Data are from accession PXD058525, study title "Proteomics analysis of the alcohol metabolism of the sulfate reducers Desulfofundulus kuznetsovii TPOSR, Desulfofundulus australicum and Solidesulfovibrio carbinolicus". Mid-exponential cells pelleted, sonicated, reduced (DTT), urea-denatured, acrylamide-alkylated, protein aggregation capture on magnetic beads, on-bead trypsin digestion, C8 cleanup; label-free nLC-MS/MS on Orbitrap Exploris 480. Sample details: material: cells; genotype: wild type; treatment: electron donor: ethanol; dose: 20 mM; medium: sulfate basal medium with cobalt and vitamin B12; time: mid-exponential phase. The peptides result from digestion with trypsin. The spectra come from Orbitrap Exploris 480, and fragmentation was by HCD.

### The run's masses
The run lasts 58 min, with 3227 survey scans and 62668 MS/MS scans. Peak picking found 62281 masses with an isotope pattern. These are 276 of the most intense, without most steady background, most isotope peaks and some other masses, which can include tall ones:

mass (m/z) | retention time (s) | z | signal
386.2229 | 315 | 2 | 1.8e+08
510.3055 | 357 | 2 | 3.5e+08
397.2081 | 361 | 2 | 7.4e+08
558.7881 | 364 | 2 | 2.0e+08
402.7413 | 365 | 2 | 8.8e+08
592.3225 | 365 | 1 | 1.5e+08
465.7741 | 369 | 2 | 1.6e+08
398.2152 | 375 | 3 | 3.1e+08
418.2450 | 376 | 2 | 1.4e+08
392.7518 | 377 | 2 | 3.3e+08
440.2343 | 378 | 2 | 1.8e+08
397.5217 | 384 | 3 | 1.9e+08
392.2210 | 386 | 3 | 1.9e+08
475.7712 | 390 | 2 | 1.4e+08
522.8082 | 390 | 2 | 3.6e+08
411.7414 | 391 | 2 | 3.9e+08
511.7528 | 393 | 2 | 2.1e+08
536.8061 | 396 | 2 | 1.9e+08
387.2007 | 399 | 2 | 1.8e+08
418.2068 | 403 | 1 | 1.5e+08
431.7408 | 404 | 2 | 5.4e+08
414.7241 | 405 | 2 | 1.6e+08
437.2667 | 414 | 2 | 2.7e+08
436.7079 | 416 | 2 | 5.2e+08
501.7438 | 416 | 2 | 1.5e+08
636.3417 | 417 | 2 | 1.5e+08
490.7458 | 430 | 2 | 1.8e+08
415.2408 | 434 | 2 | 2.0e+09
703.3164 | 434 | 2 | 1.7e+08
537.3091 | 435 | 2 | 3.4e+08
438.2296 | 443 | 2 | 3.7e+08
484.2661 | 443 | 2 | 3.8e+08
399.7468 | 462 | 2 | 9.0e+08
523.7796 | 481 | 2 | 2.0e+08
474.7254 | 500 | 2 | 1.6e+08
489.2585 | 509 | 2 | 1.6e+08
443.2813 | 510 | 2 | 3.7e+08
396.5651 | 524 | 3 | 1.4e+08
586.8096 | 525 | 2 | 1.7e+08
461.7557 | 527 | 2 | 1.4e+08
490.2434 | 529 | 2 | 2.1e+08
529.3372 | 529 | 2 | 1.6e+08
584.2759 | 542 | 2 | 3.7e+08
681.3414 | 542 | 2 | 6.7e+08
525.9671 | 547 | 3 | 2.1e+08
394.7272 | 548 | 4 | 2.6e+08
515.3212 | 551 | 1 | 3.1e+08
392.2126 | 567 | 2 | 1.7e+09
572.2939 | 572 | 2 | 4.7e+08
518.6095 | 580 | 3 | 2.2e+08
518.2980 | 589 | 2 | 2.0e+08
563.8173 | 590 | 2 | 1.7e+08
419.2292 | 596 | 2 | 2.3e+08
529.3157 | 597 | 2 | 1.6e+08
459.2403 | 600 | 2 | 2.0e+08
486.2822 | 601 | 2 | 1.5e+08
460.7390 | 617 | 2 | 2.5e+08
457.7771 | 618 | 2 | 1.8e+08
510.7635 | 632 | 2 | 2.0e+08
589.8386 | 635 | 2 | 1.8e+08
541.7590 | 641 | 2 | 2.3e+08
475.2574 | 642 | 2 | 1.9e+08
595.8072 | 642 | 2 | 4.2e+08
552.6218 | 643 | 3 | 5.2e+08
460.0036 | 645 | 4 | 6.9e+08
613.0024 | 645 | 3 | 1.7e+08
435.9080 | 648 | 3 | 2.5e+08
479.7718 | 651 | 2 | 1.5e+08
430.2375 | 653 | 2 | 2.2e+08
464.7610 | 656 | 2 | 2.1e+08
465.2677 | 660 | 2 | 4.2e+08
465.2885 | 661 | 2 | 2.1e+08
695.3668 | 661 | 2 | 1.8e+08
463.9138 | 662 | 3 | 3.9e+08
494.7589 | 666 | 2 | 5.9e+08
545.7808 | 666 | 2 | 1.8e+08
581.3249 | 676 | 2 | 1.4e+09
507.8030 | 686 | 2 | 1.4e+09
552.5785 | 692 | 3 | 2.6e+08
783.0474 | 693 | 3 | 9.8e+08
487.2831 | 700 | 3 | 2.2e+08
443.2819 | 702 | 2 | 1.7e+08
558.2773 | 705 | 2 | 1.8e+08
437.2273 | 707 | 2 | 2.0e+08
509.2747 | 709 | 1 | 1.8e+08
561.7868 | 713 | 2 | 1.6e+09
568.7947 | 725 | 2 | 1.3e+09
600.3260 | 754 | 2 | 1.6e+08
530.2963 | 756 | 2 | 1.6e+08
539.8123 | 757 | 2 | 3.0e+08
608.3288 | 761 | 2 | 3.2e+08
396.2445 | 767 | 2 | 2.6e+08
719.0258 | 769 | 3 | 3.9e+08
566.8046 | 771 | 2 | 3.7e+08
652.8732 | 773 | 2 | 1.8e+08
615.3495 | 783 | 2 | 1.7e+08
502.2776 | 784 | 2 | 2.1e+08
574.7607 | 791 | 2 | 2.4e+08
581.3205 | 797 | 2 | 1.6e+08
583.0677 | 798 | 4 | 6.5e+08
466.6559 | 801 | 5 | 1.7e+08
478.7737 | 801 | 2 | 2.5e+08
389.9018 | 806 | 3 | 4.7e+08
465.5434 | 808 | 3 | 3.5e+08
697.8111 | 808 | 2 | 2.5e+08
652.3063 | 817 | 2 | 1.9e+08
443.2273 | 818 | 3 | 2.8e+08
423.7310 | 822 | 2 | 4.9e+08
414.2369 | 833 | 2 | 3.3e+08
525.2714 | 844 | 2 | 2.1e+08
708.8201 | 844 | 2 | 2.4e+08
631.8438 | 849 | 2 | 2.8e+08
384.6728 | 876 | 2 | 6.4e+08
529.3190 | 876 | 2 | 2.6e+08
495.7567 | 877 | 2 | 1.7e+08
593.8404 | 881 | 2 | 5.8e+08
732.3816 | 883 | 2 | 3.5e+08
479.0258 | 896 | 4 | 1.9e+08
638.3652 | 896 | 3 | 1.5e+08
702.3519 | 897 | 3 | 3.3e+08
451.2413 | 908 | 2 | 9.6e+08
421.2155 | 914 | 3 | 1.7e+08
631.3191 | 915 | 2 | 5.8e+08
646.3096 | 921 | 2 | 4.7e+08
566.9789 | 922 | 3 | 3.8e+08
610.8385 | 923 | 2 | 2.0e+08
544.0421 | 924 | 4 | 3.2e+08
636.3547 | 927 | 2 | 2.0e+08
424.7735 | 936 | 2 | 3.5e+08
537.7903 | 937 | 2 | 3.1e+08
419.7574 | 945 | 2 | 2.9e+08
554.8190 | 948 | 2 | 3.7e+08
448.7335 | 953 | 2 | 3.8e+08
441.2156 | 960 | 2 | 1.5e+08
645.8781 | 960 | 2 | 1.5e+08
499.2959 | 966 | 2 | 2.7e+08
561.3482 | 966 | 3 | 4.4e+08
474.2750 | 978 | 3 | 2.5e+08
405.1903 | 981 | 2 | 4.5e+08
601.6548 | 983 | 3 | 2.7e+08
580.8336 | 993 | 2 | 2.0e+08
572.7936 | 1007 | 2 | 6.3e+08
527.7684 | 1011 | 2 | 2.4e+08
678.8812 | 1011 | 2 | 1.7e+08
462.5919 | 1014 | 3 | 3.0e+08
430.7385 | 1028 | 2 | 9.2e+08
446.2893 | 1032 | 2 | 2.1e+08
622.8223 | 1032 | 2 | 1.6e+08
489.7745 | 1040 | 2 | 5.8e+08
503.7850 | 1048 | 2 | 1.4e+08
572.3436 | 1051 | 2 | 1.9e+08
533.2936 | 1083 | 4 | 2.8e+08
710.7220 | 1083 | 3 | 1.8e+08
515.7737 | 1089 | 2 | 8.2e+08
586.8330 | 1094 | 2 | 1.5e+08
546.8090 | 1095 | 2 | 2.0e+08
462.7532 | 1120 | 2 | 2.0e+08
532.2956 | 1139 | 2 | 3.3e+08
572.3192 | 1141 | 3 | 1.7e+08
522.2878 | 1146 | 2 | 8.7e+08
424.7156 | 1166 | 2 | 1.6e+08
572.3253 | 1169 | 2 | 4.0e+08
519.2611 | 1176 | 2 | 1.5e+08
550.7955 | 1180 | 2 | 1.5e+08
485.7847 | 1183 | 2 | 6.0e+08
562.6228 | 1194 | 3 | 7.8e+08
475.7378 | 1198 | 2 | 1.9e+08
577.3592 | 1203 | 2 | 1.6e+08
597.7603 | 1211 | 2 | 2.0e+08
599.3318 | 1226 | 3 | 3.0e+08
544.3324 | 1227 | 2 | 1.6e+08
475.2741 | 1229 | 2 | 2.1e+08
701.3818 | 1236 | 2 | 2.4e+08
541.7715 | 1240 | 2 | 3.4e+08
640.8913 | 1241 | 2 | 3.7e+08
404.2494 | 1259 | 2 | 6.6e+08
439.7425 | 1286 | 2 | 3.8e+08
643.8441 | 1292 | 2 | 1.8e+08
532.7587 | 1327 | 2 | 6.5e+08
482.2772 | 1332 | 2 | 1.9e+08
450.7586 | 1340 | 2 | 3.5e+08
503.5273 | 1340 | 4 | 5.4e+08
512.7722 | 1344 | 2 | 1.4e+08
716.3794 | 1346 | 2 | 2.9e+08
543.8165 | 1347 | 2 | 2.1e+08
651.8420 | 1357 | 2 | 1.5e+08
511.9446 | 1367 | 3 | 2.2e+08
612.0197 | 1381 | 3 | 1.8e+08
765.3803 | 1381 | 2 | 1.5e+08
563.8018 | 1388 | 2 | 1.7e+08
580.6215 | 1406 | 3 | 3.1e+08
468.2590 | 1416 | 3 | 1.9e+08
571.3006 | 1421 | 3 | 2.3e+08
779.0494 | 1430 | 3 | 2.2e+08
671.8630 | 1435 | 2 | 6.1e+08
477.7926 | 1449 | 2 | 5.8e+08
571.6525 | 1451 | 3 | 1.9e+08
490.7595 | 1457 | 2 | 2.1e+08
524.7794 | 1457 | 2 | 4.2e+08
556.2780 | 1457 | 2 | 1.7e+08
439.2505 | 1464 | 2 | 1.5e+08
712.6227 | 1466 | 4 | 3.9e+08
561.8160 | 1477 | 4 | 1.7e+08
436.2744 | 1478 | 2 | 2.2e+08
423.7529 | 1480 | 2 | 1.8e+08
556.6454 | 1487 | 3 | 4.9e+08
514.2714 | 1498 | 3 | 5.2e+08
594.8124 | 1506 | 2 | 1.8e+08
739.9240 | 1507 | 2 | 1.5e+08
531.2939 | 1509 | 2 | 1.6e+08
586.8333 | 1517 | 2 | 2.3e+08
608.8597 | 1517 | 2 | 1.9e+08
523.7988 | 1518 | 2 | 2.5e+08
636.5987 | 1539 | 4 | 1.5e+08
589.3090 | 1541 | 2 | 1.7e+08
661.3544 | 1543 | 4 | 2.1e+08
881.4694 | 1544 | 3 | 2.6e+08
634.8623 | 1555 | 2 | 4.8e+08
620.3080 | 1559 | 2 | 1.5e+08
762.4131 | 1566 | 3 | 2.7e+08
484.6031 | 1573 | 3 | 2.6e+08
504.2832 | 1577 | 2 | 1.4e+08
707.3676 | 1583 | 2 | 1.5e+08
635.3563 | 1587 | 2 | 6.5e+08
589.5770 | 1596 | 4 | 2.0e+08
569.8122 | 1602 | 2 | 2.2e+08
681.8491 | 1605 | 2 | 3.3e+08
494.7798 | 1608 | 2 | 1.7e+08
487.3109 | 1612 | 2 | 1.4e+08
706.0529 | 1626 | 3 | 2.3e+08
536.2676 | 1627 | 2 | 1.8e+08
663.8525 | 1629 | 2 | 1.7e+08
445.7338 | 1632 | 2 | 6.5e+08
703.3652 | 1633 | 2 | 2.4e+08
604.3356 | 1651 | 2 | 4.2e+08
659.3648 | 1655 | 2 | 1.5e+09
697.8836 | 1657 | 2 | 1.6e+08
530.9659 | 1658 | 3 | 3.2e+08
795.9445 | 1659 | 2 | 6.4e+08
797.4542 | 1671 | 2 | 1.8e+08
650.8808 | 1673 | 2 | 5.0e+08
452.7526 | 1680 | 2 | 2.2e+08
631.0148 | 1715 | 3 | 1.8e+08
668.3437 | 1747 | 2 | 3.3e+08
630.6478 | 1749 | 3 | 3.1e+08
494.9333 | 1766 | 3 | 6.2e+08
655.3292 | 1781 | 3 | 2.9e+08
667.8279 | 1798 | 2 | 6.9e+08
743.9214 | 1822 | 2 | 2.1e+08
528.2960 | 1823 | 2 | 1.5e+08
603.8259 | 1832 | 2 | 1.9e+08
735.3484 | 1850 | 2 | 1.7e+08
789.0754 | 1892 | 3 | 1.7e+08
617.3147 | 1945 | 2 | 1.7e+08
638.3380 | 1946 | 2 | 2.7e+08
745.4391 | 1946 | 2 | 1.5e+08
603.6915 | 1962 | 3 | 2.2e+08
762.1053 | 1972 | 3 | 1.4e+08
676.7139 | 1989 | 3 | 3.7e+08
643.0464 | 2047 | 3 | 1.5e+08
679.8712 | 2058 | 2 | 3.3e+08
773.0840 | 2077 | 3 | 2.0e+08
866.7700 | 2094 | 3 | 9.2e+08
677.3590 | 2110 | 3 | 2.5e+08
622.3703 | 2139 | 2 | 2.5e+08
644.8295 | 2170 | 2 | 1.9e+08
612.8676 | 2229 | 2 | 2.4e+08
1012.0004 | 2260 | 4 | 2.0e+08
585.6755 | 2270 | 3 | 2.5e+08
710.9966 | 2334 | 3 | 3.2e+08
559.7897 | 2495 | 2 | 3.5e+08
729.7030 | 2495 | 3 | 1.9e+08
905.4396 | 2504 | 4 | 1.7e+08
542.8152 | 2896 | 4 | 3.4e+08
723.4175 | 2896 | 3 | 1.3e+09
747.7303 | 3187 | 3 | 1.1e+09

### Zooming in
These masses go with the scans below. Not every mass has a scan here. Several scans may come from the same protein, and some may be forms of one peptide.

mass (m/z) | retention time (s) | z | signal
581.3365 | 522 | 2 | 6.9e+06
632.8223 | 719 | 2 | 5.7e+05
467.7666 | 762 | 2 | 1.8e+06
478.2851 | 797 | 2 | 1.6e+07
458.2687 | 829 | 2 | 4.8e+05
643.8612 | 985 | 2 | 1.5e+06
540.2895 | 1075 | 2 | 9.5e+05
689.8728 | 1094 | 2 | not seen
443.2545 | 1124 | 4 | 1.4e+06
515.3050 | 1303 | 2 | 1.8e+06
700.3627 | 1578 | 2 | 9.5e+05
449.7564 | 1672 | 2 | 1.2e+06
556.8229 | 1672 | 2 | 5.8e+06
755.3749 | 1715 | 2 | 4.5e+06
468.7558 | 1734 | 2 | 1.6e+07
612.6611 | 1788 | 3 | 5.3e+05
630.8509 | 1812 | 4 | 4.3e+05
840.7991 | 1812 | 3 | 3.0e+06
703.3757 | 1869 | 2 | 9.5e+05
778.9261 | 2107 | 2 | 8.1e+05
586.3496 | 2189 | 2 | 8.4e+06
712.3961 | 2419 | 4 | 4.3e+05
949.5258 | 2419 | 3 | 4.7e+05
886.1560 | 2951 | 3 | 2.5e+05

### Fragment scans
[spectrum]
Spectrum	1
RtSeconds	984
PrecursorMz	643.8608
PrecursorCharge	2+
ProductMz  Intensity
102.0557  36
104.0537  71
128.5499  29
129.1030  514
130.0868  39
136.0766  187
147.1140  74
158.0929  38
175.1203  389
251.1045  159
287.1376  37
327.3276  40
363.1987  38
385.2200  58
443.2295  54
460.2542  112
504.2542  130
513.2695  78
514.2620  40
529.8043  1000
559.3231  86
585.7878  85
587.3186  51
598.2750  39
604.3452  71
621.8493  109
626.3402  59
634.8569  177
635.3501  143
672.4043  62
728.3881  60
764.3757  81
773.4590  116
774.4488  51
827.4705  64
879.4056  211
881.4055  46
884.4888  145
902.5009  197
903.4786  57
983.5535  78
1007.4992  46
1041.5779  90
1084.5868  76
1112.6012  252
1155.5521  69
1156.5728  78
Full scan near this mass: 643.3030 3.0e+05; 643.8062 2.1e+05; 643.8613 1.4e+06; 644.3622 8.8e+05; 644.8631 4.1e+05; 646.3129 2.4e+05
Peak assignments: 102.0557 is immonium E | 158.0929 is y1-NH3 | 175.1203 is y1 | 287.1376 is y2-NH3 | 385.2200 is b3 | 443.2295 is y4-NH3 | 460.2542 is y4 | 514.2620 is b4 | 529.8043 is y9(2+) | 559.3231 is y5 | 587.3186 is y10(2+) | 634.8569 is precursor-H2O(2+) | 635.3501 is precursor-NH3(2+) | 672.4043 is y6 | 773.4590 is y7 | 827.4705 is b7 | 884.4888 is b8 | 902.5009 is y8 | 983.5535 is b9 | 1041.5779 is y9-NH3 | 1112.6012 is b10
Possible peptides: {"LDRETLVGVER": 0.99}

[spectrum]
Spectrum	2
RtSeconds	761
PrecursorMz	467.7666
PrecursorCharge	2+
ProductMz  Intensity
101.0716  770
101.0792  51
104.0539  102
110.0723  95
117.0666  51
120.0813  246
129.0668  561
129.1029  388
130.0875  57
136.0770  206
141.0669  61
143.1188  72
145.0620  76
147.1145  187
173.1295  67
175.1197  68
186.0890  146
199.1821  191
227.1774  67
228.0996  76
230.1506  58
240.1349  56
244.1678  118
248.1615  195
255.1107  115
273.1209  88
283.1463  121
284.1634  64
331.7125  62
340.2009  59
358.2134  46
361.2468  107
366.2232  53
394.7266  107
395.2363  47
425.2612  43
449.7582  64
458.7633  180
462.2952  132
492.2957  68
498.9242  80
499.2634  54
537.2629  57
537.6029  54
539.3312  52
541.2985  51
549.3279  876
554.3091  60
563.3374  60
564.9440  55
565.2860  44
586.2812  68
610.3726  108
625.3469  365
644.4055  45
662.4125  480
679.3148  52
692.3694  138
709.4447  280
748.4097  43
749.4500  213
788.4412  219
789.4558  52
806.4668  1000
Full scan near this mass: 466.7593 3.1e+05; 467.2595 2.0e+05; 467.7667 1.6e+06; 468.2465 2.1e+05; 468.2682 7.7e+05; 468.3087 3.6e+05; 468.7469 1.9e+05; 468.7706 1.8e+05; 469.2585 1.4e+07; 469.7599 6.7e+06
Peak assignments: 101.0716 is a2 | 117.0666 is internal-GS-CO | 129.0668 is b2 | 129.1029 is y1-H2O | 130.0875 is y1-NH3 | 145.0620 is internal-GS | 147.1145 is y1 | 186.0890 is b3 | 230.1506 is y2-H2O | 248.1615 is y2 | 255.1107 is b4-H2O | 273.1209 is b4 | 331.7125 is y6(2+) | 361.2468 is y3 | 366.2232 is y7-H2O(2+) | 458.7633 is precursor-H2O(2+) | 462.2952 is y4 | 549.3279 is y5 | 644.4055 is y6-H2O | 662.4125 is y6 | 749.4500 is y7 | 806.4668 is y8
Possible peptides: {"GAGSISTLTK": 0.99}

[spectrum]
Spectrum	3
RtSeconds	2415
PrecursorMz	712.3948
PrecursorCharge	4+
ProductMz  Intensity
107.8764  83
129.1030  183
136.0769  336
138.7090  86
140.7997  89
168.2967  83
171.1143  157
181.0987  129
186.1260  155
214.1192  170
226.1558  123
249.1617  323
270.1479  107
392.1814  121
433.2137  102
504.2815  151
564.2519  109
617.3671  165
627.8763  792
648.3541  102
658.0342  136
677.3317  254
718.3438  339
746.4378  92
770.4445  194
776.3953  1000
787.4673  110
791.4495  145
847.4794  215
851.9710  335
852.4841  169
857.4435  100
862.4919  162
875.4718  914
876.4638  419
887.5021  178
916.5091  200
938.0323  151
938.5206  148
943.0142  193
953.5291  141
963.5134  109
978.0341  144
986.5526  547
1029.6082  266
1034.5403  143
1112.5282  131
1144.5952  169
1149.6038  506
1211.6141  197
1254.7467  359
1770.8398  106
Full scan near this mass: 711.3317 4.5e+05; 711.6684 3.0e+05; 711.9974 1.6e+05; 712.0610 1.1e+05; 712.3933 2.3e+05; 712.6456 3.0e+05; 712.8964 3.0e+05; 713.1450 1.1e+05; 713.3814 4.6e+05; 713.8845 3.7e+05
Peak assignments: 136.0769 is immonium Y | 171.1143 is internal-LG | 226.1558 is internal-PK | 270.1479 is internal-PTA | 392.1814 is internal-YDL | 433.2137 is internal-PTAY | 504.2815 is y4 | 564.2519 is b4 | 617.3671 is y5 | 627.8763 is y11(2+) | 658.0342 is y18(3+) | 677.3317 is b5 | 770.4445 is y14(2+) | 776.3953 is b6 | 787.4673 is y7 | 847.4794 is a7 | 851.9710 is y15(2+) | 857.4435 is b7-H2O | 875.4718 is b7 | 887.5021 is y16(2+) | 916.5091 is y8 | 938.0323 is y17(2+) | 978.0341 is y18-NH3(2+) | 986.5526 is y18(2+) | 1029.6082 is y9 | 1144.5952 is b10 | 1254.7467 is y11
Possible peptides: {"ERYDLVVPTAYLGDPKIEAVLETVR": 0.99}

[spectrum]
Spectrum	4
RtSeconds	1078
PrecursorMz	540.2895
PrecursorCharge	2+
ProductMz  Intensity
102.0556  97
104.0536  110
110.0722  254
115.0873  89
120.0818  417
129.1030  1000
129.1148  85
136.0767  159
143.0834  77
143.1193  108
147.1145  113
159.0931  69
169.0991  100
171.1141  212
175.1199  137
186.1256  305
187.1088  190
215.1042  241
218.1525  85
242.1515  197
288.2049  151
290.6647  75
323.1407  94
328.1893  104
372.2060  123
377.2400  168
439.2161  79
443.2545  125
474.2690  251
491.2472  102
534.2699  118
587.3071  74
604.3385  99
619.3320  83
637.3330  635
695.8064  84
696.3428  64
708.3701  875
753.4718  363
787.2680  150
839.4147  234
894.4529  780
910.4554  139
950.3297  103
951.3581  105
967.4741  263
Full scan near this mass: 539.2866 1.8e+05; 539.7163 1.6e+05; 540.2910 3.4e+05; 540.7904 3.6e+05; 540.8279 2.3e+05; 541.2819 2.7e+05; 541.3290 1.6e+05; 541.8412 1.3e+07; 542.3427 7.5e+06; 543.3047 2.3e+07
Peak assignments: 102.0556 is immonium E | 129.1148 is immonium R | 136.0767 is immonium Y | 159.0931 is immonium W | 169.0991 is b2-NH3 | 175.1199 is y1 | 186.1256 is b2 | 288.2049 is y2 | 372.2060 is b3 | 439.2161 is y7-NH3(2+) | 474.2690 is y4 | 619.3320 is y5-H2O | 637.3330 is y5 | 708.3701 is y6 | 894.4529 is y7
Possible peptides: {"GKWAYGELR": 0.99}
Likely co-fragmented peptide: LGAMAYTTPR/2 at m/z 540.78, with 171.1141 is b2 | 242.1515 is b3 | 839.4147 is y7 | 910.4554 is y8 | 967.4741 is y9

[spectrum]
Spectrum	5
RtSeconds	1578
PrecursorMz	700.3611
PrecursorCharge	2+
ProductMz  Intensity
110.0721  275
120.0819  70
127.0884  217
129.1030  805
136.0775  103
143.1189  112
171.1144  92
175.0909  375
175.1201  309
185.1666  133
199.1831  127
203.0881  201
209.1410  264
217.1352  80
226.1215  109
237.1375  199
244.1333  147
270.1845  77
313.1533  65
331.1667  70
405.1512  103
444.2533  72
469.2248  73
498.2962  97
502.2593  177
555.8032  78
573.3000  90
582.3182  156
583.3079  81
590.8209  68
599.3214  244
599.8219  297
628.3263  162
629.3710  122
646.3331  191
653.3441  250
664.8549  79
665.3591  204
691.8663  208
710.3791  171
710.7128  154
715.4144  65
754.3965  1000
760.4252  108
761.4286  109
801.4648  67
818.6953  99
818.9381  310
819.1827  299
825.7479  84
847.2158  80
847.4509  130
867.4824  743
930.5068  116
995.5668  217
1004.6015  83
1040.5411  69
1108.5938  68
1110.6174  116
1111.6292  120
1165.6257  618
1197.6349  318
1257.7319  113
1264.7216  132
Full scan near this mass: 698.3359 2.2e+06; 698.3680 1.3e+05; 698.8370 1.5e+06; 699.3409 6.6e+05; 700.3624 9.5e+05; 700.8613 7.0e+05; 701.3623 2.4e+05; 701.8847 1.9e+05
Peak assignments: 136.0775 is immonium Y | 175.0909 is a2 | 175.1201 is y1 | 203.0881 is b2 | 405.1512 is b4 | 469.2248 is y3 | 498.2962 is y8(2+) | 555.8032 is y9(2+) | 582.3182 is y4 | 590.8209 is y10-NH3(2+) | 599.3214 is y10(2+) | 599.8219 is y10(2+)+i | 628.3263 is b6-H2O | 646.3331 is b6 | 653.3441 is y5 | 664.8549 is y11(2+) | 754.3965 is y6 | 867.4824 is y7 | 995.5668 is y8 | 1110.6174 is y9 | 1111.6292 is y9+i | 1197.6349 is y10
Possible peptides: {"AMSDKLTALYMR": 0.99}

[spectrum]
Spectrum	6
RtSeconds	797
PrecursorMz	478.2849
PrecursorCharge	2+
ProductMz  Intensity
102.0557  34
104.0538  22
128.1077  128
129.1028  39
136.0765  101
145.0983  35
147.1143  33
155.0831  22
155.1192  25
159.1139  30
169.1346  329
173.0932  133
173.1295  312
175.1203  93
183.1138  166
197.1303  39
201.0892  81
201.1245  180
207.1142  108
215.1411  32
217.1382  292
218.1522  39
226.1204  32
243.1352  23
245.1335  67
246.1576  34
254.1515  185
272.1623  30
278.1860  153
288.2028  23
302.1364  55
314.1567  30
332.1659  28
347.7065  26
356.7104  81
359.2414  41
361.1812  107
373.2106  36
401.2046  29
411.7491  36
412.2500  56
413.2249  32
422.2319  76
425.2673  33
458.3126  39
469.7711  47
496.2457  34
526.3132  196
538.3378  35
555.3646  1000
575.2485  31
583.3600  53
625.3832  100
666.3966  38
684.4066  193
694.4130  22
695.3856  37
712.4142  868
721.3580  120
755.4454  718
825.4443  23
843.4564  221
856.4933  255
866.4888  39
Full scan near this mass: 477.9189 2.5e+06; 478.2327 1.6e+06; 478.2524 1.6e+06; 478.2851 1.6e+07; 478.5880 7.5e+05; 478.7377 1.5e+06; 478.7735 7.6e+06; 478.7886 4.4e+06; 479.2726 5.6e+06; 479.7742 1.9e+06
Peak assignments: 102.0557 is immonium E | 145.0983 is internal-TA-CO | 155.0831 is internal-TA-H2O | 169.1346 is internal-PV-CO | 173.0932 is internal-TA | 173.1295 is a2 | 175.1203 is y1 | 183.1138 is b2-H2O | 197.1303 is internal-PV | 201.0892 is internal-AE | 201.1245 is b2 | 246.1576 is y2 | 254.1515 is b3-H2O | 272.1623 is b3 | 278.1860 is y5(2+) | 302.1364 is internal-TAE | 359.2414 is y3 | 373.2106 is a4 | 401.2046 is b4 | 458.3126 is y4 | 469.7711 is precursor-NH3(2+) | 538.3378 is y5-NH3 | 555.3646 is y5 | 666.3966 is y6-H2O | 684.4066 is y6 | 755.4454 is y7 | 856.4933 is y8
Possible peptides: {"VTAEPVIAR": 0.99}
Likely co-fragmented peptide: LMSVTHIR/2 at m/z 478.77, with 245.1335 is b2 | 288.2028 is y2 | 332.1659 is b3 | 425.2673 is y3 | 526.3132 is y4 | 625.3832 is y5 | 712.4142 is y6 | 843.4564 is y7

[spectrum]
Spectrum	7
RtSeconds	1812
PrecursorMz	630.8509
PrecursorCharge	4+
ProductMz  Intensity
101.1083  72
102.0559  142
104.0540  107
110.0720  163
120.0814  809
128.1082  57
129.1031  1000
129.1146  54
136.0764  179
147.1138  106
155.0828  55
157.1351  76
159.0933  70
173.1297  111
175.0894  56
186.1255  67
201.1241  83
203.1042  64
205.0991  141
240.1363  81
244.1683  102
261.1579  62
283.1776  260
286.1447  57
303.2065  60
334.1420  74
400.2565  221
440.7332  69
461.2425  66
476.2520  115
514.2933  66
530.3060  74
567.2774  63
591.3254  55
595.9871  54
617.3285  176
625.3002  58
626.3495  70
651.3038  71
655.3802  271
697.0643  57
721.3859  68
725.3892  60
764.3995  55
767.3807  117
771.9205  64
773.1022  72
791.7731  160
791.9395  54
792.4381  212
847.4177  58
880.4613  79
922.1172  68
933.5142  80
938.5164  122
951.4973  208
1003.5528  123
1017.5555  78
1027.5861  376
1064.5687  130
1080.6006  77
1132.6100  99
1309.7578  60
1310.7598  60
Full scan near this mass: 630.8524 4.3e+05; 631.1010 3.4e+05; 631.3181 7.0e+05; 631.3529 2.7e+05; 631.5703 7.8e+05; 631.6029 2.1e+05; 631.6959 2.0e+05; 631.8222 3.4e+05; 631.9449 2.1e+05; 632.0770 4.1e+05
Peak assignments: 101.1083 is immonium K | 102.0559 is immonium E | 104.0540 is immonium M | 110.0720 is immonium H | 120.0814 is immonium F | 129.1031 is y1-H2O | 147.1138 is y1 | 186.1255 is y2-H2O | 205.0991 is b2 | 261.1579 is y3 | 283.1776 is internal-PGK | 334.1420 is b3 | 461.2425 is y5 | 514.2933 is y11(2+) | 617.3285 is y7 | 626.3495 is precursor-H2O(4+) | 655.3802 is y14(2+) | 791.7731 is y25(3+) | 791.9395 is y17(2+) | 938.5164 is b9 | 1027.5861 is y11 | 1080.6006 is b11 | 1309.7578 is y14 | 1310.7598 is y14+i
Possible peptides: {"FGEVLVHGVAAMPGKPSLLGVAEGGK": 0.90}

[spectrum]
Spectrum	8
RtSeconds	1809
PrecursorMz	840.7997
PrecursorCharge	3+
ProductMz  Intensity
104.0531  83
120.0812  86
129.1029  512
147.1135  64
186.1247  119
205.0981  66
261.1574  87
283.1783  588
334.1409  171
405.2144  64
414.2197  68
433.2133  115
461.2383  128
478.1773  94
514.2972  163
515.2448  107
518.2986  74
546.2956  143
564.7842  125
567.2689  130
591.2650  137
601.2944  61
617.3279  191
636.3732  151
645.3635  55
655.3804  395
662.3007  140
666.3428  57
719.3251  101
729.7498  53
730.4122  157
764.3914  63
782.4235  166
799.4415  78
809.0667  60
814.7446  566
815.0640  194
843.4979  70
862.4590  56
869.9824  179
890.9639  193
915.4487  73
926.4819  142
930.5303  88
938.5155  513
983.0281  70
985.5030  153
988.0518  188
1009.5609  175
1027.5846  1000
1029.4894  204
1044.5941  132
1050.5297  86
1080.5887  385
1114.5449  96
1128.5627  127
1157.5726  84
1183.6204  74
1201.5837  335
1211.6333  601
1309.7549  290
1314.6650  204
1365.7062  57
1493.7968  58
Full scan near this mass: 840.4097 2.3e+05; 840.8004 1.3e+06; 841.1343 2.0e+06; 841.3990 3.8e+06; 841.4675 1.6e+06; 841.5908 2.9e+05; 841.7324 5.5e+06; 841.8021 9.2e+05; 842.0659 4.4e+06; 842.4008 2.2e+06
Same neutral mass as scan 7, in a different charge state and at about the same time. Shared peaks include scan 7's y1, y3, y5, y7, y11, y11(2+), y14 and y14(2+).
Peak assignments: 104.0531 is immonium M | 120.0812 is immonium F | 129.1029 is y1-H2O | 147.1135 is y1 | 186.1247 is y2-H2O | 205.0981 is b2 | 261.1574 is y3 | 283.1783 is internal-PGK | 334.1409 is b3 | 405.2144 is a4 | 414.2197 is internal-MPGK | 433.2133 is b4 | 461.2383 is y5 | 514.2972 is y11(2+) | 518.2986 is a5 | 546.2956 is b5 | 617.3279 is y7 | 645.3635 is b6 | 655.3804 is y14(2+) | 729.7498 is y23(3+) | 730.4122 is y8 | 782.4235 is b7 | 843.4979 is y9 | 869.9824 is y19(2+) | 930.5303 is y10 | 938.5155 is b9 | 988.0518 is y21(2+) | 1009.5609 is b10 | 1027.5846 is y11 | 1044.5941 is y22(2+) | 1080.5887 is b11 | 1211.6333 is b12 | 1309.7549 is y14 | 1365.7062 is b14 | 1493.7968 is b15
Possible peptides: {"FGEVLVHGVAAMPGKPSLLGVAEGGK": 0.99}

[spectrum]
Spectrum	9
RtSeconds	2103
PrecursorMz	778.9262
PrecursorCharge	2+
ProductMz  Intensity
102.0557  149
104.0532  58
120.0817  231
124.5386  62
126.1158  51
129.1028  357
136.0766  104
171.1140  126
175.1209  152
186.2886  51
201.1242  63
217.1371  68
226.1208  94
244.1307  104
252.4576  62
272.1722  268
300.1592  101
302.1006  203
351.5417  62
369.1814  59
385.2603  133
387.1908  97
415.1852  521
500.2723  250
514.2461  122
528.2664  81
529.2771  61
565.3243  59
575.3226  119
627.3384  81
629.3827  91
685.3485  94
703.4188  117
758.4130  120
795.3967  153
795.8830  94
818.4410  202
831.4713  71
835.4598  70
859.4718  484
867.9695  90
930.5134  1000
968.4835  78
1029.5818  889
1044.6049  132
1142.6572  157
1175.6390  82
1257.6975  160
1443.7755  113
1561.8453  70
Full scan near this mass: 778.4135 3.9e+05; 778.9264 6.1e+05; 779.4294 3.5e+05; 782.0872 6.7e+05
Peak assignments: 102.0557 is immonium E | 104.0532 is immonium M | 171.1140 is b2 | 175.1209 is y1 | 272.1722 is y2 | 300.1592 is b3 | 302.1006 is internal-GED | 385.2603 is y3 | 387.1908 is a4 | 415.1852 is b4 | 500.2723 is a5 | 528.2664 is b5 | 627.3384 is b6 | 629.3827 is y5 | 685.3485 is y12-NH3(2+) | 758.4130 is y6 | 859.4718 is y7 | 930.5134 is y8 | 1029.5818 is y9 | 1142.6572 is y10 | 1257.6975 is y11 | 1443.7755 is y13
Possible peptides: {"IGEDIVATEMILPR": 0.99}

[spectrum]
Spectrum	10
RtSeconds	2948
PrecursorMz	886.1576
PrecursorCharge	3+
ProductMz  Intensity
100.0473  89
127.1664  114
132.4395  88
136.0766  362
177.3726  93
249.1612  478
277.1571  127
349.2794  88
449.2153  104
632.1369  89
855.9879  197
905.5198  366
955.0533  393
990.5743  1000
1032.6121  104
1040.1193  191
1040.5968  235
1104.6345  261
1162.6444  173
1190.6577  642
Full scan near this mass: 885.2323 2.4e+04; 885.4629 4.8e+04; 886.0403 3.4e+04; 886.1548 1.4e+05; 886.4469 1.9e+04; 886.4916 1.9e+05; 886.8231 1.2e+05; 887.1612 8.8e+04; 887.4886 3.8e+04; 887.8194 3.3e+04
Peak assignments: 136.0766 is immonium Y | 249.1612 is a2 | 277.1571 is b2 | 855.9879 is y16(2+) | 905.5198 is y17(2+) | 955.0533 is y18(2+) | 990.5743 is y19(2+) | 1040.1193 is y20(2+) | 1104.6345 is y21(2+) | 1190.6577 is y23(2+)
Possible peptides: {"YLGDEVAVVNLASLVAGEDLSRLPR": 0.90}

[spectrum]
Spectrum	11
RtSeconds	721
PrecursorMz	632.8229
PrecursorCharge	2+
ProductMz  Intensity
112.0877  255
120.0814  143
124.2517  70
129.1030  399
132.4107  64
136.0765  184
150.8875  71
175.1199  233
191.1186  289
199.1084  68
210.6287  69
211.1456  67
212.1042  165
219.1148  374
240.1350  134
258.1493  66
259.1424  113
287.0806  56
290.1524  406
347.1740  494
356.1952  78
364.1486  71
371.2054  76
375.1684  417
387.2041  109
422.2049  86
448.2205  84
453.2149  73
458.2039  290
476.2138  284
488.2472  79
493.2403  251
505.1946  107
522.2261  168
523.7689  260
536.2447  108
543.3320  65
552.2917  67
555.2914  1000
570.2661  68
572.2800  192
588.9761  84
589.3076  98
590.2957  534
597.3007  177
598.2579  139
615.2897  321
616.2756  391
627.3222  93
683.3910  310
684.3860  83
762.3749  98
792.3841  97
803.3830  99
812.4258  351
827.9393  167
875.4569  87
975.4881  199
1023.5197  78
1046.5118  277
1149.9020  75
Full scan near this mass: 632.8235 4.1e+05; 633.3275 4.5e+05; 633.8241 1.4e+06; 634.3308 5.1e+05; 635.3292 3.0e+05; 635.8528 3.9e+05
Peak assignments: 112.0877 is immonium R-NH3 | 120.0814 is immonium F | 136.0765 is immonium Y | 175.1199 is y1 | 191.1186 is a2 | 219.1148 is b2 | 290.1524 is b3 | 364.1486 is internal-AYE | 387.2041 is y3 | 453.2149 is b4 | 488.2472 is b9(2+) | 523.7689 is y9(2+) | 555.2914 is y5 | 597.3007 is y10(2+) | 683.3910 is y6 | 812.4258 is y7 | 975.4881 is b9 | 1046.5118 is y9
Possible peptides: {"AFAYEKPAPDR": 0.99}

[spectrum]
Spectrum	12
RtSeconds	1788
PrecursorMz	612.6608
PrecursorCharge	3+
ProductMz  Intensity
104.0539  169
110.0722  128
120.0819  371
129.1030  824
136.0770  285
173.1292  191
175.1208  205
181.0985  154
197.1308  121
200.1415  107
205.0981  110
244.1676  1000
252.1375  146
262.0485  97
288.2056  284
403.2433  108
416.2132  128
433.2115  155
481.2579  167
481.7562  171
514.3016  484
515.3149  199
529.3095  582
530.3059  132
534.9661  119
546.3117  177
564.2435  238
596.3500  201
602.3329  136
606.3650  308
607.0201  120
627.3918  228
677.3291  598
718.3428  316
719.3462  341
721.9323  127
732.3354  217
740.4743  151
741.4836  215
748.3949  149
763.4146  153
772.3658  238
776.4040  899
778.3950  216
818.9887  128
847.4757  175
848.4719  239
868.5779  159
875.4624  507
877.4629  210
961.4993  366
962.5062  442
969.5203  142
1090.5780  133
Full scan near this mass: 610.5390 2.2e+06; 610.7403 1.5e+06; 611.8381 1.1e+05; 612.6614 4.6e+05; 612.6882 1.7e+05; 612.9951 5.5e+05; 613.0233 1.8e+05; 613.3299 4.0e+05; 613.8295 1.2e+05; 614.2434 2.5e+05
Relative to scan 3, the neutral mass is about 1010.59 Da lighter. Recurring here: that scan's b4, b5, b6 and b7. Shifted by that mass, divided by the ion's charge: scan 3's y18(2+) to 481.2579 (y9(2+) here).
Peak assignments: 129.1030 is y1-H2O | 136.0770 is immonium Y | 244.1676 is y2 | 416.2132 is y4 | 433.2115 is internal-PTAY | 481.2579 is y9(2+) | 481.7562 is y9(2+)+i | 564.2435 is b4 | 677.3291 is b5 | 776.4040 is b6 | 847.4757 is a7 | 875.4624 is b7 | 961.4993 is y9 | 962.5062 is y9+i
Possible peptides: {"ERYDLVVPTAYLGDPK": 0.90}

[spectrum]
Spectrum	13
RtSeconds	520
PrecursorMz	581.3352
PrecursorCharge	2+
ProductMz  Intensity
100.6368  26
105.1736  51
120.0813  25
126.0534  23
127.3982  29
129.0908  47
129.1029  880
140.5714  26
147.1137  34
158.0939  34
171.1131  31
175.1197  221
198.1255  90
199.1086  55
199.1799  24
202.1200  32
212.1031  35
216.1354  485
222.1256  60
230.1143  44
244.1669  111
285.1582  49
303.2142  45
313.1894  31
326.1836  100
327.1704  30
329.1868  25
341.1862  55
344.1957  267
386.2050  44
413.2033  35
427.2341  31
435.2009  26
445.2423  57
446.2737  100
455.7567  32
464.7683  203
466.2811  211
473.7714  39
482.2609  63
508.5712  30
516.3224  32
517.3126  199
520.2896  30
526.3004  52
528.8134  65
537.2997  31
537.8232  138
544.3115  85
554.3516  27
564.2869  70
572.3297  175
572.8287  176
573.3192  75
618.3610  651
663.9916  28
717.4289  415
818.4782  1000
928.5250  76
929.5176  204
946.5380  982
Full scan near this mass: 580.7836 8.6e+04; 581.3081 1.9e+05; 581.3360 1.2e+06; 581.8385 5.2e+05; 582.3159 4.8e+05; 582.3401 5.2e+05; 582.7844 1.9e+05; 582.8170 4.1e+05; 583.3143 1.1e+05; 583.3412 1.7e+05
Peak assignments: 158.0939 is y1-NH3 | 175.1197 is y1 | 198.1255 is b2-H2O | 199.1086 is b2-NH3 | 202.1200 is internal-QT-CO | 212.1031 is internal-QT-H2O | 216.1354 is b2 | 230.1143 is internal-QT | 326.1836 is b3-H2O | 327.1704 is b3-NH3 | 344.1957 is b3 | 427.2341 is b4-H2O | 445.2423 is b4 | 446.2737 is y4 | 464.7683 is y9-H2O(2+) | 473.7714 is y9(2+) | 517.3126 is y5 | 526.3004 is b5-H2O | 528.8134 is y10-H2O(2+) | 537.8232 is y10(2+) | 544.3115 is b5 | 572.3297 is precursor-H2O(2+) | 572.8287 is precursor-NH3(2+) | 618.3610 is y6 | 717.4289 is y7 | 818.4782 is y8 | 928.5250 is y9-H2O | 929.5176 is y9-NH3 | 946.5380 is y9
Possible peptides: {"SKQTVTASLAR": 0.99}

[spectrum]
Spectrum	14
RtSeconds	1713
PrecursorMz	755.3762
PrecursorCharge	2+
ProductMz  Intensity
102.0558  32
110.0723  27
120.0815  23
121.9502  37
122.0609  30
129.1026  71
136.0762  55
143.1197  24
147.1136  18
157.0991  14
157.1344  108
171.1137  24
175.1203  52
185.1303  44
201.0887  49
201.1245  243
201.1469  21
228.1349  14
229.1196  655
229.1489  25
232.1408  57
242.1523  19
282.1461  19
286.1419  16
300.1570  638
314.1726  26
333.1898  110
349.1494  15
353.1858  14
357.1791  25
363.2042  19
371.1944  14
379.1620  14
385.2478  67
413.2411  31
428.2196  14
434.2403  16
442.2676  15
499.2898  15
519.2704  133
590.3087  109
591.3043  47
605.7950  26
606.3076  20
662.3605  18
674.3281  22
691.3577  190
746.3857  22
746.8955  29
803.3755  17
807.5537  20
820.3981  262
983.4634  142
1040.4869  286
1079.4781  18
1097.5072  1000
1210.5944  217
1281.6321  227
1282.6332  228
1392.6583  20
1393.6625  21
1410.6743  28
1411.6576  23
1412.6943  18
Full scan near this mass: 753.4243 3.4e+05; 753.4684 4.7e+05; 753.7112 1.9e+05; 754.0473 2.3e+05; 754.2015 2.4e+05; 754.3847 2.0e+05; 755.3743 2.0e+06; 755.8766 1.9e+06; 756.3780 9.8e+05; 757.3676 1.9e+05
Peak assignments: 102.0558 is immonium E | 136.0762 is immonium Y | 143.1197 is internal-LG-CO | 157.1344 is internal-AL-CO | 171.1137 is internal-LG | 175.1203 is y1 | 185.1303 is internal-AL | 201.0887 is internal-EA | 201.1245 is a2 | 228.1349 is internal-LGG | 229.1196 is b2 | 232.1408 is y2 | 242.1523 is internal-ALG | 282.1461 is b3-H2O | 300.1570 is b3 | 314.1726 is internal-EAL | 333.1898 is y3 | 371.1944 is internal-EALG | 385.2478 is a4 | 413.2411 is b4 | 519.2704 is y4 | 590.3087 is y5 | 605.7950 is y11(2+) | 674.3281 is y6-NH3 | 691.3577 is y6 | 803.3755 is y7-NH3 | 820.3981 is y7 | 983.4634 is y8 | 1040.4869 is y9 | 1097.5072 is y10 | 1210.5944 is y11 | 1281.6321 is y12 | 1282.6332 is y12+i | 1392.6583 is y13-H2O | 1393.6625 is y13-H2O+i | 1410.6743 is y13
Possible peptides: {"VEALGGYETAWTGR": 0.99}

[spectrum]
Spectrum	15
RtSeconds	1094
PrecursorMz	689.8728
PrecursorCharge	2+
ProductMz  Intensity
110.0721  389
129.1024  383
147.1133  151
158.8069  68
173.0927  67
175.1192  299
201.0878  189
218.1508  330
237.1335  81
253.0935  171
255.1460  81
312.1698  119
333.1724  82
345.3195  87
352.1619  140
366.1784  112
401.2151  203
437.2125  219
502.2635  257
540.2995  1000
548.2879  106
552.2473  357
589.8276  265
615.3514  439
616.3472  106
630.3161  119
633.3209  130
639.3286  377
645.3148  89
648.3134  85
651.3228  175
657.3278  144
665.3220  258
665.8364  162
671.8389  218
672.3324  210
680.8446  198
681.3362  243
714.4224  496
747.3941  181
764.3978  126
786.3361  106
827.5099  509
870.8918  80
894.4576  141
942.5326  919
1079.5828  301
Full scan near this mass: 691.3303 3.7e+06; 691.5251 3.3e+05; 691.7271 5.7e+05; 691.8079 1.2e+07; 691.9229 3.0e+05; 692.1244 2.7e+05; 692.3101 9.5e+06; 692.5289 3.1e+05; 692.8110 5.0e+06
Peak assignments: 110.0721 is immonium H | 173.0927 is a2 | 175.1192 is y1 | 201.0878 is b2 | 237.1335 is internal-VH | 253.0935 is internal-HD | 333.1724 is b6(2+) | 352.1619 is internal-VHD | 366.1784 is internal-EVH | 401.2151 is y3 | 437.2125 is b4 | 502.2635 is y4 | 540.2995 is y9(2+) | 552.2473 is b5 | 589.8276 is y10(2+) | 615.3514 is y5 | 665.3220 is b6 | 714.4224 is y6 | 764.3978 is b7 | 827.5099 is y7 | 942.5326 is y8 | 1079.5828 is y9
Possible peptides: {"AEVHDIVLTPER": 0.99}

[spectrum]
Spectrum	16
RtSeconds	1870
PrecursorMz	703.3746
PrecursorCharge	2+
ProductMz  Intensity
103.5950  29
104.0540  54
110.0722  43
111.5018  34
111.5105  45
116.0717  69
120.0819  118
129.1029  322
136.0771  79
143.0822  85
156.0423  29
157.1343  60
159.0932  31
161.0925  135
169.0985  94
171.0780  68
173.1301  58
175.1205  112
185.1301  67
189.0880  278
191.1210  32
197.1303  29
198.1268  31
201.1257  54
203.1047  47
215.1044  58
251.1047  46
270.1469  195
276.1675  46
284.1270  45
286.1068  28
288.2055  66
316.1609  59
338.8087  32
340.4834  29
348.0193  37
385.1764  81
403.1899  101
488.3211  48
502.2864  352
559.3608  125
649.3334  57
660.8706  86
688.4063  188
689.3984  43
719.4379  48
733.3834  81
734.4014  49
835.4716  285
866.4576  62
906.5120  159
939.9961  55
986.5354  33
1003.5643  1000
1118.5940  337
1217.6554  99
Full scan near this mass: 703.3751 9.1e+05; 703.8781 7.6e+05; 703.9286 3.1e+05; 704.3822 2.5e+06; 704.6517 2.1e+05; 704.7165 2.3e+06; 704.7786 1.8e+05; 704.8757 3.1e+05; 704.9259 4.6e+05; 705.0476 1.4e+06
Peak assignments: 120.0819 is immonium F | 157.1343 is internal-AL-CO | 161.0925 is a2 | 169.0985 is internal-PA | 171.0780 is b2-H2O | 173.1301 is internal-TV-CO | 175.1205 is y1 | 185.1301 is internal-AL | 189.0880 is b2 | 201.1257 is internal-TV | 215.1044 is internal-VD | 270.1469 is b3-H2O | 276.1675 is y2 | 284.1270 is internal-DPA | 385.1764 is b4-H2O | 403.1899 is b4 | 488.3211 is y4 | 502.2864 is y9(2+) | 559.3608 is y5 | 688.4063 is y6 | 835.4716 is y7 | 906.5120 is y8 | 986.5354 is y9-NH3 | 1003.5643 is y9 | 1118.5940 is y10 | 1217.6554 is y11
Possible peptides: {"STVDPAFEALVTR": 0.99}

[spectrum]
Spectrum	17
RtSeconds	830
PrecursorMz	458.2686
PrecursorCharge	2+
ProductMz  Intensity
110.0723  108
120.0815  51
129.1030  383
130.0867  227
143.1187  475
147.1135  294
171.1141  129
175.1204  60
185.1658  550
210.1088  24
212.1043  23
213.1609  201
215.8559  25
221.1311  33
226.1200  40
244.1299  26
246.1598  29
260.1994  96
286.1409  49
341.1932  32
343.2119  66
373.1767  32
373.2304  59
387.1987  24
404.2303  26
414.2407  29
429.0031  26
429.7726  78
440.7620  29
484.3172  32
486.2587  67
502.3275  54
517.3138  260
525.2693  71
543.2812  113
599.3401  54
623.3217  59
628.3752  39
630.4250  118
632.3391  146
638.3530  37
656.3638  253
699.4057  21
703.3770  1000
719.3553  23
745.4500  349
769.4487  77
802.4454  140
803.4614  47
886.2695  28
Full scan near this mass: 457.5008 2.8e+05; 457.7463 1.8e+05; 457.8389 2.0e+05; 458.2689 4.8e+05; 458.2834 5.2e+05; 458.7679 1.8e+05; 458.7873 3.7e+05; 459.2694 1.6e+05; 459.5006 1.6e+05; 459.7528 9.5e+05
Peak assignments: 175.1204 is y1 | 185.1658 is a2 | 213.1609 is b2 | 387.1987 is y3-NH3 | 404.2303 is y3 | 517.3138 is y4 | 632.3391 is y5 | 703.3770 is y6 | 802.4454 is y7
Possible peptides: {"LVADIQTR": 0.95}
Likely co-fragmented peptide: GLDKEILK/2 at m/z 458.28, with 147.1135 is y1 | 171.1141 is b2 | 260.1994 is y2 | 286.1409 is b3 | 502.3275 is y4 | 543.2812 is b5 | 630.4250 is y5 | 656.3638 is b6 | 745.4500 is y6 | 769.4487 is b7

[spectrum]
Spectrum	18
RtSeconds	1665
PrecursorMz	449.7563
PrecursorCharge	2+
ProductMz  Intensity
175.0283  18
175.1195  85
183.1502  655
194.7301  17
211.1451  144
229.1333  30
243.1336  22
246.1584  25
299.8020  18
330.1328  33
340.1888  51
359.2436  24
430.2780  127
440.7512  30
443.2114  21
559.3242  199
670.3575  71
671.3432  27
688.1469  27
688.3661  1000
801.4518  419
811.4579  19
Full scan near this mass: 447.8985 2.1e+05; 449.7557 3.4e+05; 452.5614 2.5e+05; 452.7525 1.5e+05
Peak assignments: 175.1195 is y1 | 183.1502 is a2 | 211.1451 is b2 | 229.1333 is y2-NH3 | 243.1336 is internal-IE | 246.1584 is y2 | 330.1328 is internal-EEA | 340.1888 is b3 | 359.2436 is y3 | 430.2780 is y4 | 440.7512 is precursor-H2O(2+) | 559.3242 is y5 | 670.3575 is y6-H2O | 671.3432 is y6-NH3 | 688.3661 is y6 | 801.4518 is y7
Possible peptides: {"PIEEALAR": 0.99}

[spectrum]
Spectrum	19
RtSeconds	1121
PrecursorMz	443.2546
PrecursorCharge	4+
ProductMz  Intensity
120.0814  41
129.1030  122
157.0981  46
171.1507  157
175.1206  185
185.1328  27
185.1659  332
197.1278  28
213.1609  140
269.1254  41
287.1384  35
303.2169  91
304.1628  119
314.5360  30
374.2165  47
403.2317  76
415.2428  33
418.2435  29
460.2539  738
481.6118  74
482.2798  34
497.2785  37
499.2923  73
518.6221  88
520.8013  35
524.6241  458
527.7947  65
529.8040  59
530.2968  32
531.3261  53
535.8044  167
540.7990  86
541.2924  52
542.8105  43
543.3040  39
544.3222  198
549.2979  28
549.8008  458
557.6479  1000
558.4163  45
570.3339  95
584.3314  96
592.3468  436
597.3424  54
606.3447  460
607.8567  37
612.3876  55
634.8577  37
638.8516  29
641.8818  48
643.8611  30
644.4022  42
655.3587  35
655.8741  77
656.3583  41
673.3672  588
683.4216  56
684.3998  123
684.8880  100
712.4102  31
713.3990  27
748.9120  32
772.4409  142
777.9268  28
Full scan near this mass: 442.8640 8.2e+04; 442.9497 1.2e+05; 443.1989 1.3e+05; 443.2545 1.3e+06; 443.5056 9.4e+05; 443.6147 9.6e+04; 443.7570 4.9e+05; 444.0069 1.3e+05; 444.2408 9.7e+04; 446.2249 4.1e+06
Against scan 1, this peptide measures about 483.28 Da heavier. Recurring here: that scan's y1, y4 and y9(2+).
Peak assignments: 129.1030 is internal-VG-CO | 157.0981 is internal-VG | 171.1507 is a2 | 175.1206 is y1 | 185.1659 is internal-LV-CO | 213.1609 is internal-LV | 287.1384 is y2-NH3 | 304.1628 is y2 | 403.2317 is y3 | 460.2539 is y4 | 481.6118 is y12(3+) | 520.8013 is y9-H2O(2+) | 524.6241 is y13(3+) | 529.8040 is y9(2+) | 540.7990 is b9-H2O(2+) | 541.2924 is b9-NH3(2+) | 549.8008 is b9(2+) | 557.6479 is y14(3+) | 597.3424 is b10-H2O(2+) | 606.3447 is b10(2+) | 634.8577 is y11-H2O(2+) | 643.8611 is y11(2+) | 655.8741 is b11(2+) | 713.3990 is y12-NH3(2+) | 777.9268 is y13-NH3(2+)
Possible peptides: {"VVERLDRETLVGVER": 0.99}
Likely co-fragmented peptide: RLGATLAIIDKR/3 at m/z 442.95, with 303.2169 is y2 | 418.2435 is y3 | 531.3261 is y4 | 612.3876 is b6 | 683.4216 is b7

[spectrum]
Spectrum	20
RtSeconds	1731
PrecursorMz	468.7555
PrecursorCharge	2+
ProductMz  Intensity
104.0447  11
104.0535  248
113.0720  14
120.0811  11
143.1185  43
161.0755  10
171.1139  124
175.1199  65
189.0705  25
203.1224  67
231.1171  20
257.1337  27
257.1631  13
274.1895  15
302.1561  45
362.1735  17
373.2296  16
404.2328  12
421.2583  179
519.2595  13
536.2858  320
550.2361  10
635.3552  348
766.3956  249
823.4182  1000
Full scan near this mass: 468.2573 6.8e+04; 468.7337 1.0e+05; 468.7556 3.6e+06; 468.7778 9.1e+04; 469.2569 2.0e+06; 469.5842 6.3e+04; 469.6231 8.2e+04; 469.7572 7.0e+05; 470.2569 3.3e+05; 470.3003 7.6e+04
Peak assignments: 104.0535 is immonium M | 120.0811 is immonium F | 143.1185 is a2 | 161.0755 is internal-GM-CO | 171.1139 is b2 | 175.1199 is y1 | 189.0705 is internal-GM | 203.1224 is internal-MV-CO | 231.1171 is internal-MV | 257.1631 is y2-NH3 | 274.1895 is y2 | 302.1561 is b3 | 362.1735 is internal-VDF | 404.2328 is y3-NH3 | 421.2583 is y3 | 519.2595 is y4-NH3 | 536.2858 is y4 | 635.3552 is y5 | 766.3956 is y6 | 823.4182 is y7
Possible peptides: {"IGMVDFVR": 0.99}

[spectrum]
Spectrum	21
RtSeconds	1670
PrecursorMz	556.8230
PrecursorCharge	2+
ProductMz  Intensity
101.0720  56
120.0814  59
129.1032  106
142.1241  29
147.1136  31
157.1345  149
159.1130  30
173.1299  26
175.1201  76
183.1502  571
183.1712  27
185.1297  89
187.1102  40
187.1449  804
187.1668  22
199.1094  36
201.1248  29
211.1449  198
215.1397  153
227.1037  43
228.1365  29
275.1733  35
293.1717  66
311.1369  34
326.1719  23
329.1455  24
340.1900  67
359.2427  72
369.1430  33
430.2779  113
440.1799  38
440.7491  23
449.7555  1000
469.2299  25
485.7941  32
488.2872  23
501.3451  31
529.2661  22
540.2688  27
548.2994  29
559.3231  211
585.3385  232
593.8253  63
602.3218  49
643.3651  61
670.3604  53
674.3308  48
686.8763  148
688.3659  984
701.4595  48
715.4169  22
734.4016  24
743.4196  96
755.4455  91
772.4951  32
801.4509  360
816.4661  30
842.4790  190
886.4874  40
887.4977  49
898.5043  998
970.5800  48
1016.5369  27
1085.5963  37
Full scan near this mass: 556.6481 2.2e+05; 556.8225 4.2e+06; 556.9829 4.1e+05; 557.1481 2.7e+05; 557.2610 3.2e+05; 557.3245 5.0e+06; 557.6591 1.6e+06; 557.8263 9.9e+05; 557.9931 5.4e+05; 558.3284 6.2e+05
Against scan 18, the neutral mass is about 214.13 Da heavier. The two peak together, so the shorter may have broken off the longer in the ion source. Recurring here: that scan's y1, y3, y4, y5, y6 and y7.
Peak assignments: 175.1201 is y1 | 183.1502 is internal-IP-CO | 187.1449 is a2 | 211.1449 is internal-IP | 215.1397 is b2 | 340.1900 is internal-PIE | 359.2427 is y3 | 430.2779 is y4 | 440.7491 is y8-H2O(2+) | 449.7555 is y8(2+) | 469.2299 is internal-PIEE | 540.2688 is internal-PIEEA | 559.3231 is y5 | 670.3604 is y6-H2O | 688.3659 is y6 | 801.4509 is y7 | 898.5043 is y8
Possible peptides: {"TIPIEEALAR": 0.99}
Likely co-fragmented peptide: ALLSVTDKSGLPELAR/3 at m/z 557.32, with 185.1297 is b2 | 488.2872 is y4 | 585.3385 is y5 | 755.4455 is y7 | 842.4790 is y8 | 970.5800 is y9 | 1085.5963 is y10

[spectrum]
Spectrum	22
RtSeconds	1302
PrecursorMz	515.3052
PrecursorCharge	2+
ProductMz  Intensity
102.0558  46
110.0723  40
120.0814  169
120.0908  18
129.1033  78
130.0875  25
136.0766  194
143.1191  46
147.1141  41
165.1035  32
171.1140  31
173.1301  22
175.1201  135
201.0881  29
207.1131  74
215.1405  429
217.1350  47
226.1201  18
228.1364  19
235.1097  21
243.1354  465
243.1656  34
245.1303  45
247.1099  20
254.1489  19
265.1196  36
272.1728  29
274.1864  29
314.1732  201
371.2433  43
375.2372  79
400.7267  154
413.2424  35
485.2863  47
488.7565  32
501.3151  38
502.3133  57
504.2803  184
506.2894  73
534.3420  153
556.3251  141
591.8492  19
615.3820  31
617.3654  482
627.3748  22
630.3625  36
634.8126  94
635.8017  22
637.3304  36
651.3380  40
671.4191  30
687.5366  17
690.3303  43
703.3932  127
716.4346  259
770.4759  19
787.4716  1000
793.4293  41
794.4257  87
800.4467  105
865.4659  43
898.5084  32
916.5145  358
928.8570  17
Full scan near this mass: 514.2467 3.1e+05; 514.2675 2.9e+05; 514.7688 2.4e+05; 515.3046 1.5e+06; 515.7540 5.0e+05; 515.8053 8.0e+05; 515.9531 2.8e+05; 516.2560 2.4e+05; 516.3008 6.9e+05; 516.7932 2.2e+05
Against scan 3, the neutral mass is about 1816.95 Da lighter. Recurring here: that scan's y4, y5, y7 and y8.
Peak assignments: 102.0558 is immonium E | 143.1191 is internal-AV-CO | 171.1140 is internal-AV | 175.1201 is y1 | 201.0881 is internal-EA | 215.1405 is a2 | 243.1354 is b2 | 274.1864 is y2 | 314.1732 is b3 | 375.2372 is y3 | 413.2424 is b4 | 504.2803 is y4 | 617.3654 is y5 | 716.4346 is y6 | 787.4716 is y7 | 898.5084 is y8-H2O | 916.5145 is y8
Possible peptides: {"IEAVLETVR": 0.99}
Likely co-fragmented peptide: DDPFANPVR/2 at m/z 515.75, with 371.2433 is y3 | 485.2863 is y4 | 556.3251 is y5 | 703.3932 is y6 | 800.4467 is y7

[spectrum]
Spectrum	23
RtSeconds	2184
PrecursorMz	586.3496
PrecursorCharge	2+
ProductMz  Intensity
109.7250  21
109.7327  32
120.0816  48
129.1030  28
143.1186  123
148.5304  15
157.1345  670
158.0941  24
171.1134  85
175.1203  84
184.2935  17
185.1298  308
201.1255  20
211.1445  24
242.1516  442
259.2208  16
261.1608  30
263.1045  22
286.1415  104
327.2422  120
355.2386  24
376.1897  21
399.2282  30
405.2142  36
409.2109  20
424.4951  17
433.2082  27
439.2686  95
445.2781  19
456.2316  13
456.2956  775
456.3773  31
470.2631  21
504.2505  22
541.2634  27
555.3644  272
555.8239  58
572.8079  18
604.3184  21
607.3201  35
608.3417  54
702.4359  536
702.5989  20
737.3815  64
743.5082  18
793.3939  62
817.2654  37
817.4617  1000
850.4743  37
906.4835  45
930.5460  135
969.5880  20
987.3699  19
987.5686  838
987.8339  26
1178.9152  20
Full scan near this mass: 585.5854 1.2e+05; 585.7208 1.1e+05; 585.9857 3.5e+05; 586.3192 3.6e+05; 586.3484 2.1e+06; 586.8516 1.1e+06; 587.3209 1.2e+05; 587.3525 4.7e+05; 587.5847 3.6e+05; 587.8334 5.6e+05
Peak assignments: 120.0816 is immonium F | 143.1186 is internal-LG-CO | 157.1345 is a2 | 158.0941 is y1-NH3 | 171.1134 is internal-LG | 175.1203 is y1 | 185.1298 is b2 | 211.1445 is internal-PL | 242.1516 is b3 | 263.1045 is internal-DF | 286.1415 is internal-GLD | 327.2422 is a4 | 355.2386 is b4 | 376.1897 is internal-LDF | 399.2282 is internal-LGLD | 433.2082 is internal-GLDF | 439.2686 is y4-NH3 | 456.2956 is y4 | 470.2631 is b5 | 555.3644 is y5 | 702.4359 is y6 | 817.4617 is y7 | 930.5460 is y8 | 987.5686 is y9
Possible peptides: {"ALGLDFVPLAR": 0.99}
Likely co-fragmented peptide: LHDLGAEGIIEYALNK/3 at m/z 585.98, with 445.2781 is y4 | 607.3201 is b6 | 608.3417 is y5 | 793.3939 is b8 | 850.4743 is y7

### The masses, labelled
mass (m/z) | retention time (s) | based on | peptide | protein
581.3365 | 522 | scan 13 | SKQTVTASLAR | Molybdopterin molybdenumtransferase (A0A4V0YR49)
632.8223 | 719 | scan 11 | AFAYEKPAPDR | Peptidoglycan-binding protein (A0A4P6HNM3)
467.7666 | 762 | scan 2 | GAGSISTLTK | Molybdopterin molybdenumtransferase (A0A4V0YR49)
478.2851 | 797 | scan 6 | VTAEPVIAR | Molybdopterin molybdenumtransferase (A0A4V0YR49)
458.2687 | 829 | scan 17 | LVADIQTR | Peptidoglycan-binding protein (A0A4P6HNM3)
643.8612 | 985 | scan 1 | LDRETLVGVER | Molybdopterin molybdenumtransferase (A0A4V0YR49)
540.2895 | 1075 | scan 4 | GKWAYGELR | Peptidoglycan-binding protein (A0A4P6HNM3)
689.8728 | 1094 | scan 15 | AEVHDIVLTPER | Peptidoglycan-binding protein (A0A4P6HNM3)
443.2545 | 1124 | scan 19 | VVERLDRETLVGVER | Molybdopterin molybdenumtransferase (A0A4V0YR49)
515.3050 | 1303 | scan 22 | IEAVLETVR | Molybdopterin molybdenumtransferase (A0A4V0YR49)
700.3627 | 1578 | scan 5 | AMSDKLTALYMR | Peptidoglycan-binding protein (A0A4P6HNM3)
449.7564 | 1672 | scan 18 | PIEEALAR | Molybdopterin molybdenumtransferase (A0A4V0YR49)
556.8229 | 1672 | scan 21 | TIPIEEALAR | Molybdopterin molybdenumtransferase (A0A4V0YR49)
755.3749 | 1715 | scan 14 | VEALGGYETAWTGR | Molybdopterin molybdenumtransferase (A0A4V0YR49)
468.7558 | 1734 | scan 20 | IGMVDFVR | Molybdopterin molybdenumtransferase (A0A4V0YR49)
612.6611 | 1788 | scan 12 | ERYDLVVPTAYLGDPK | Molybdopterin molybdenumtransferase (A0A4V0YR49)
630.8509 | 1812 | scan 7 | FGEVLVHGVAAMPGKPSLLGVAEGGK | Molybdopterin molybdenumtransferase (A0A4V0YR49)
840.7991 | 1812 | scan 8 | FGEVLVHGVAAMPGKPSLLGVAEGGK | Molybdopterin molybdenumtransferase (A0A4V0YR49)
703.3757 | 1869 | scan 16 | STVDPAFEALVTR | Peptidoglycan-binding protein (A0A4P6HNM3)
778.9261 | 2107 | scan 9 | IGEDIVATEMILPR | Molybdopterin molybdenumtransferase (A0A4V0YR49)
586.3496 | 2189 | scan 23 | ALGLDFVPLAR | Molybdopterin molybdenumtransferase (A0A4V0YR49)
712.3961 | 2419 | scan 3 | ERYDLVVPTAYLGDPKIEAVLETVR | Molybdopterin molybdenumtransferase (A0A4V0YR49)
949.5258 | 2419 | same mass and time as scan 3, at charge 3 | ERYDLVVPTAYLGDPKIEAVLETVR | Molybdopterin molybdenumtransferase (A0A4V0YR49)
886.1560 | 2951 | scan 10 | YLGDEVAVVNLASLVAGEDLSRLPR | Peptidoglycan-binding protein (A0A4P6HNM3)

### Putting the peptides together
- Scans 1, 2, 3, 6, 7, 8, 9, 12, 13, 14, 18, 19, 20, 21, 22 and 23: 15 peptides of Molybdopterin molybdenumtransferase (C3Y92_15530, A0A4V0YR49, Solidesulfovibrio carbinolicus). These scans cover residues 9-33, 43-51, 133-146, 265-290, 324-334, 340-347, 365-374, 579-614 and 622-635 of its 645 residues.
- Scans 4, 5, 10, 11, 15, 16 and 17: 7 peptides of Peptidoglycan-binding protein (C3Y92_16960, A0A4P6HNM3, Solidesulfovibrio carbinolicus). These scans cover residues 33-45, 71-82, 88-95, 160-171, 213-248 and 260-268 of its 380 residues.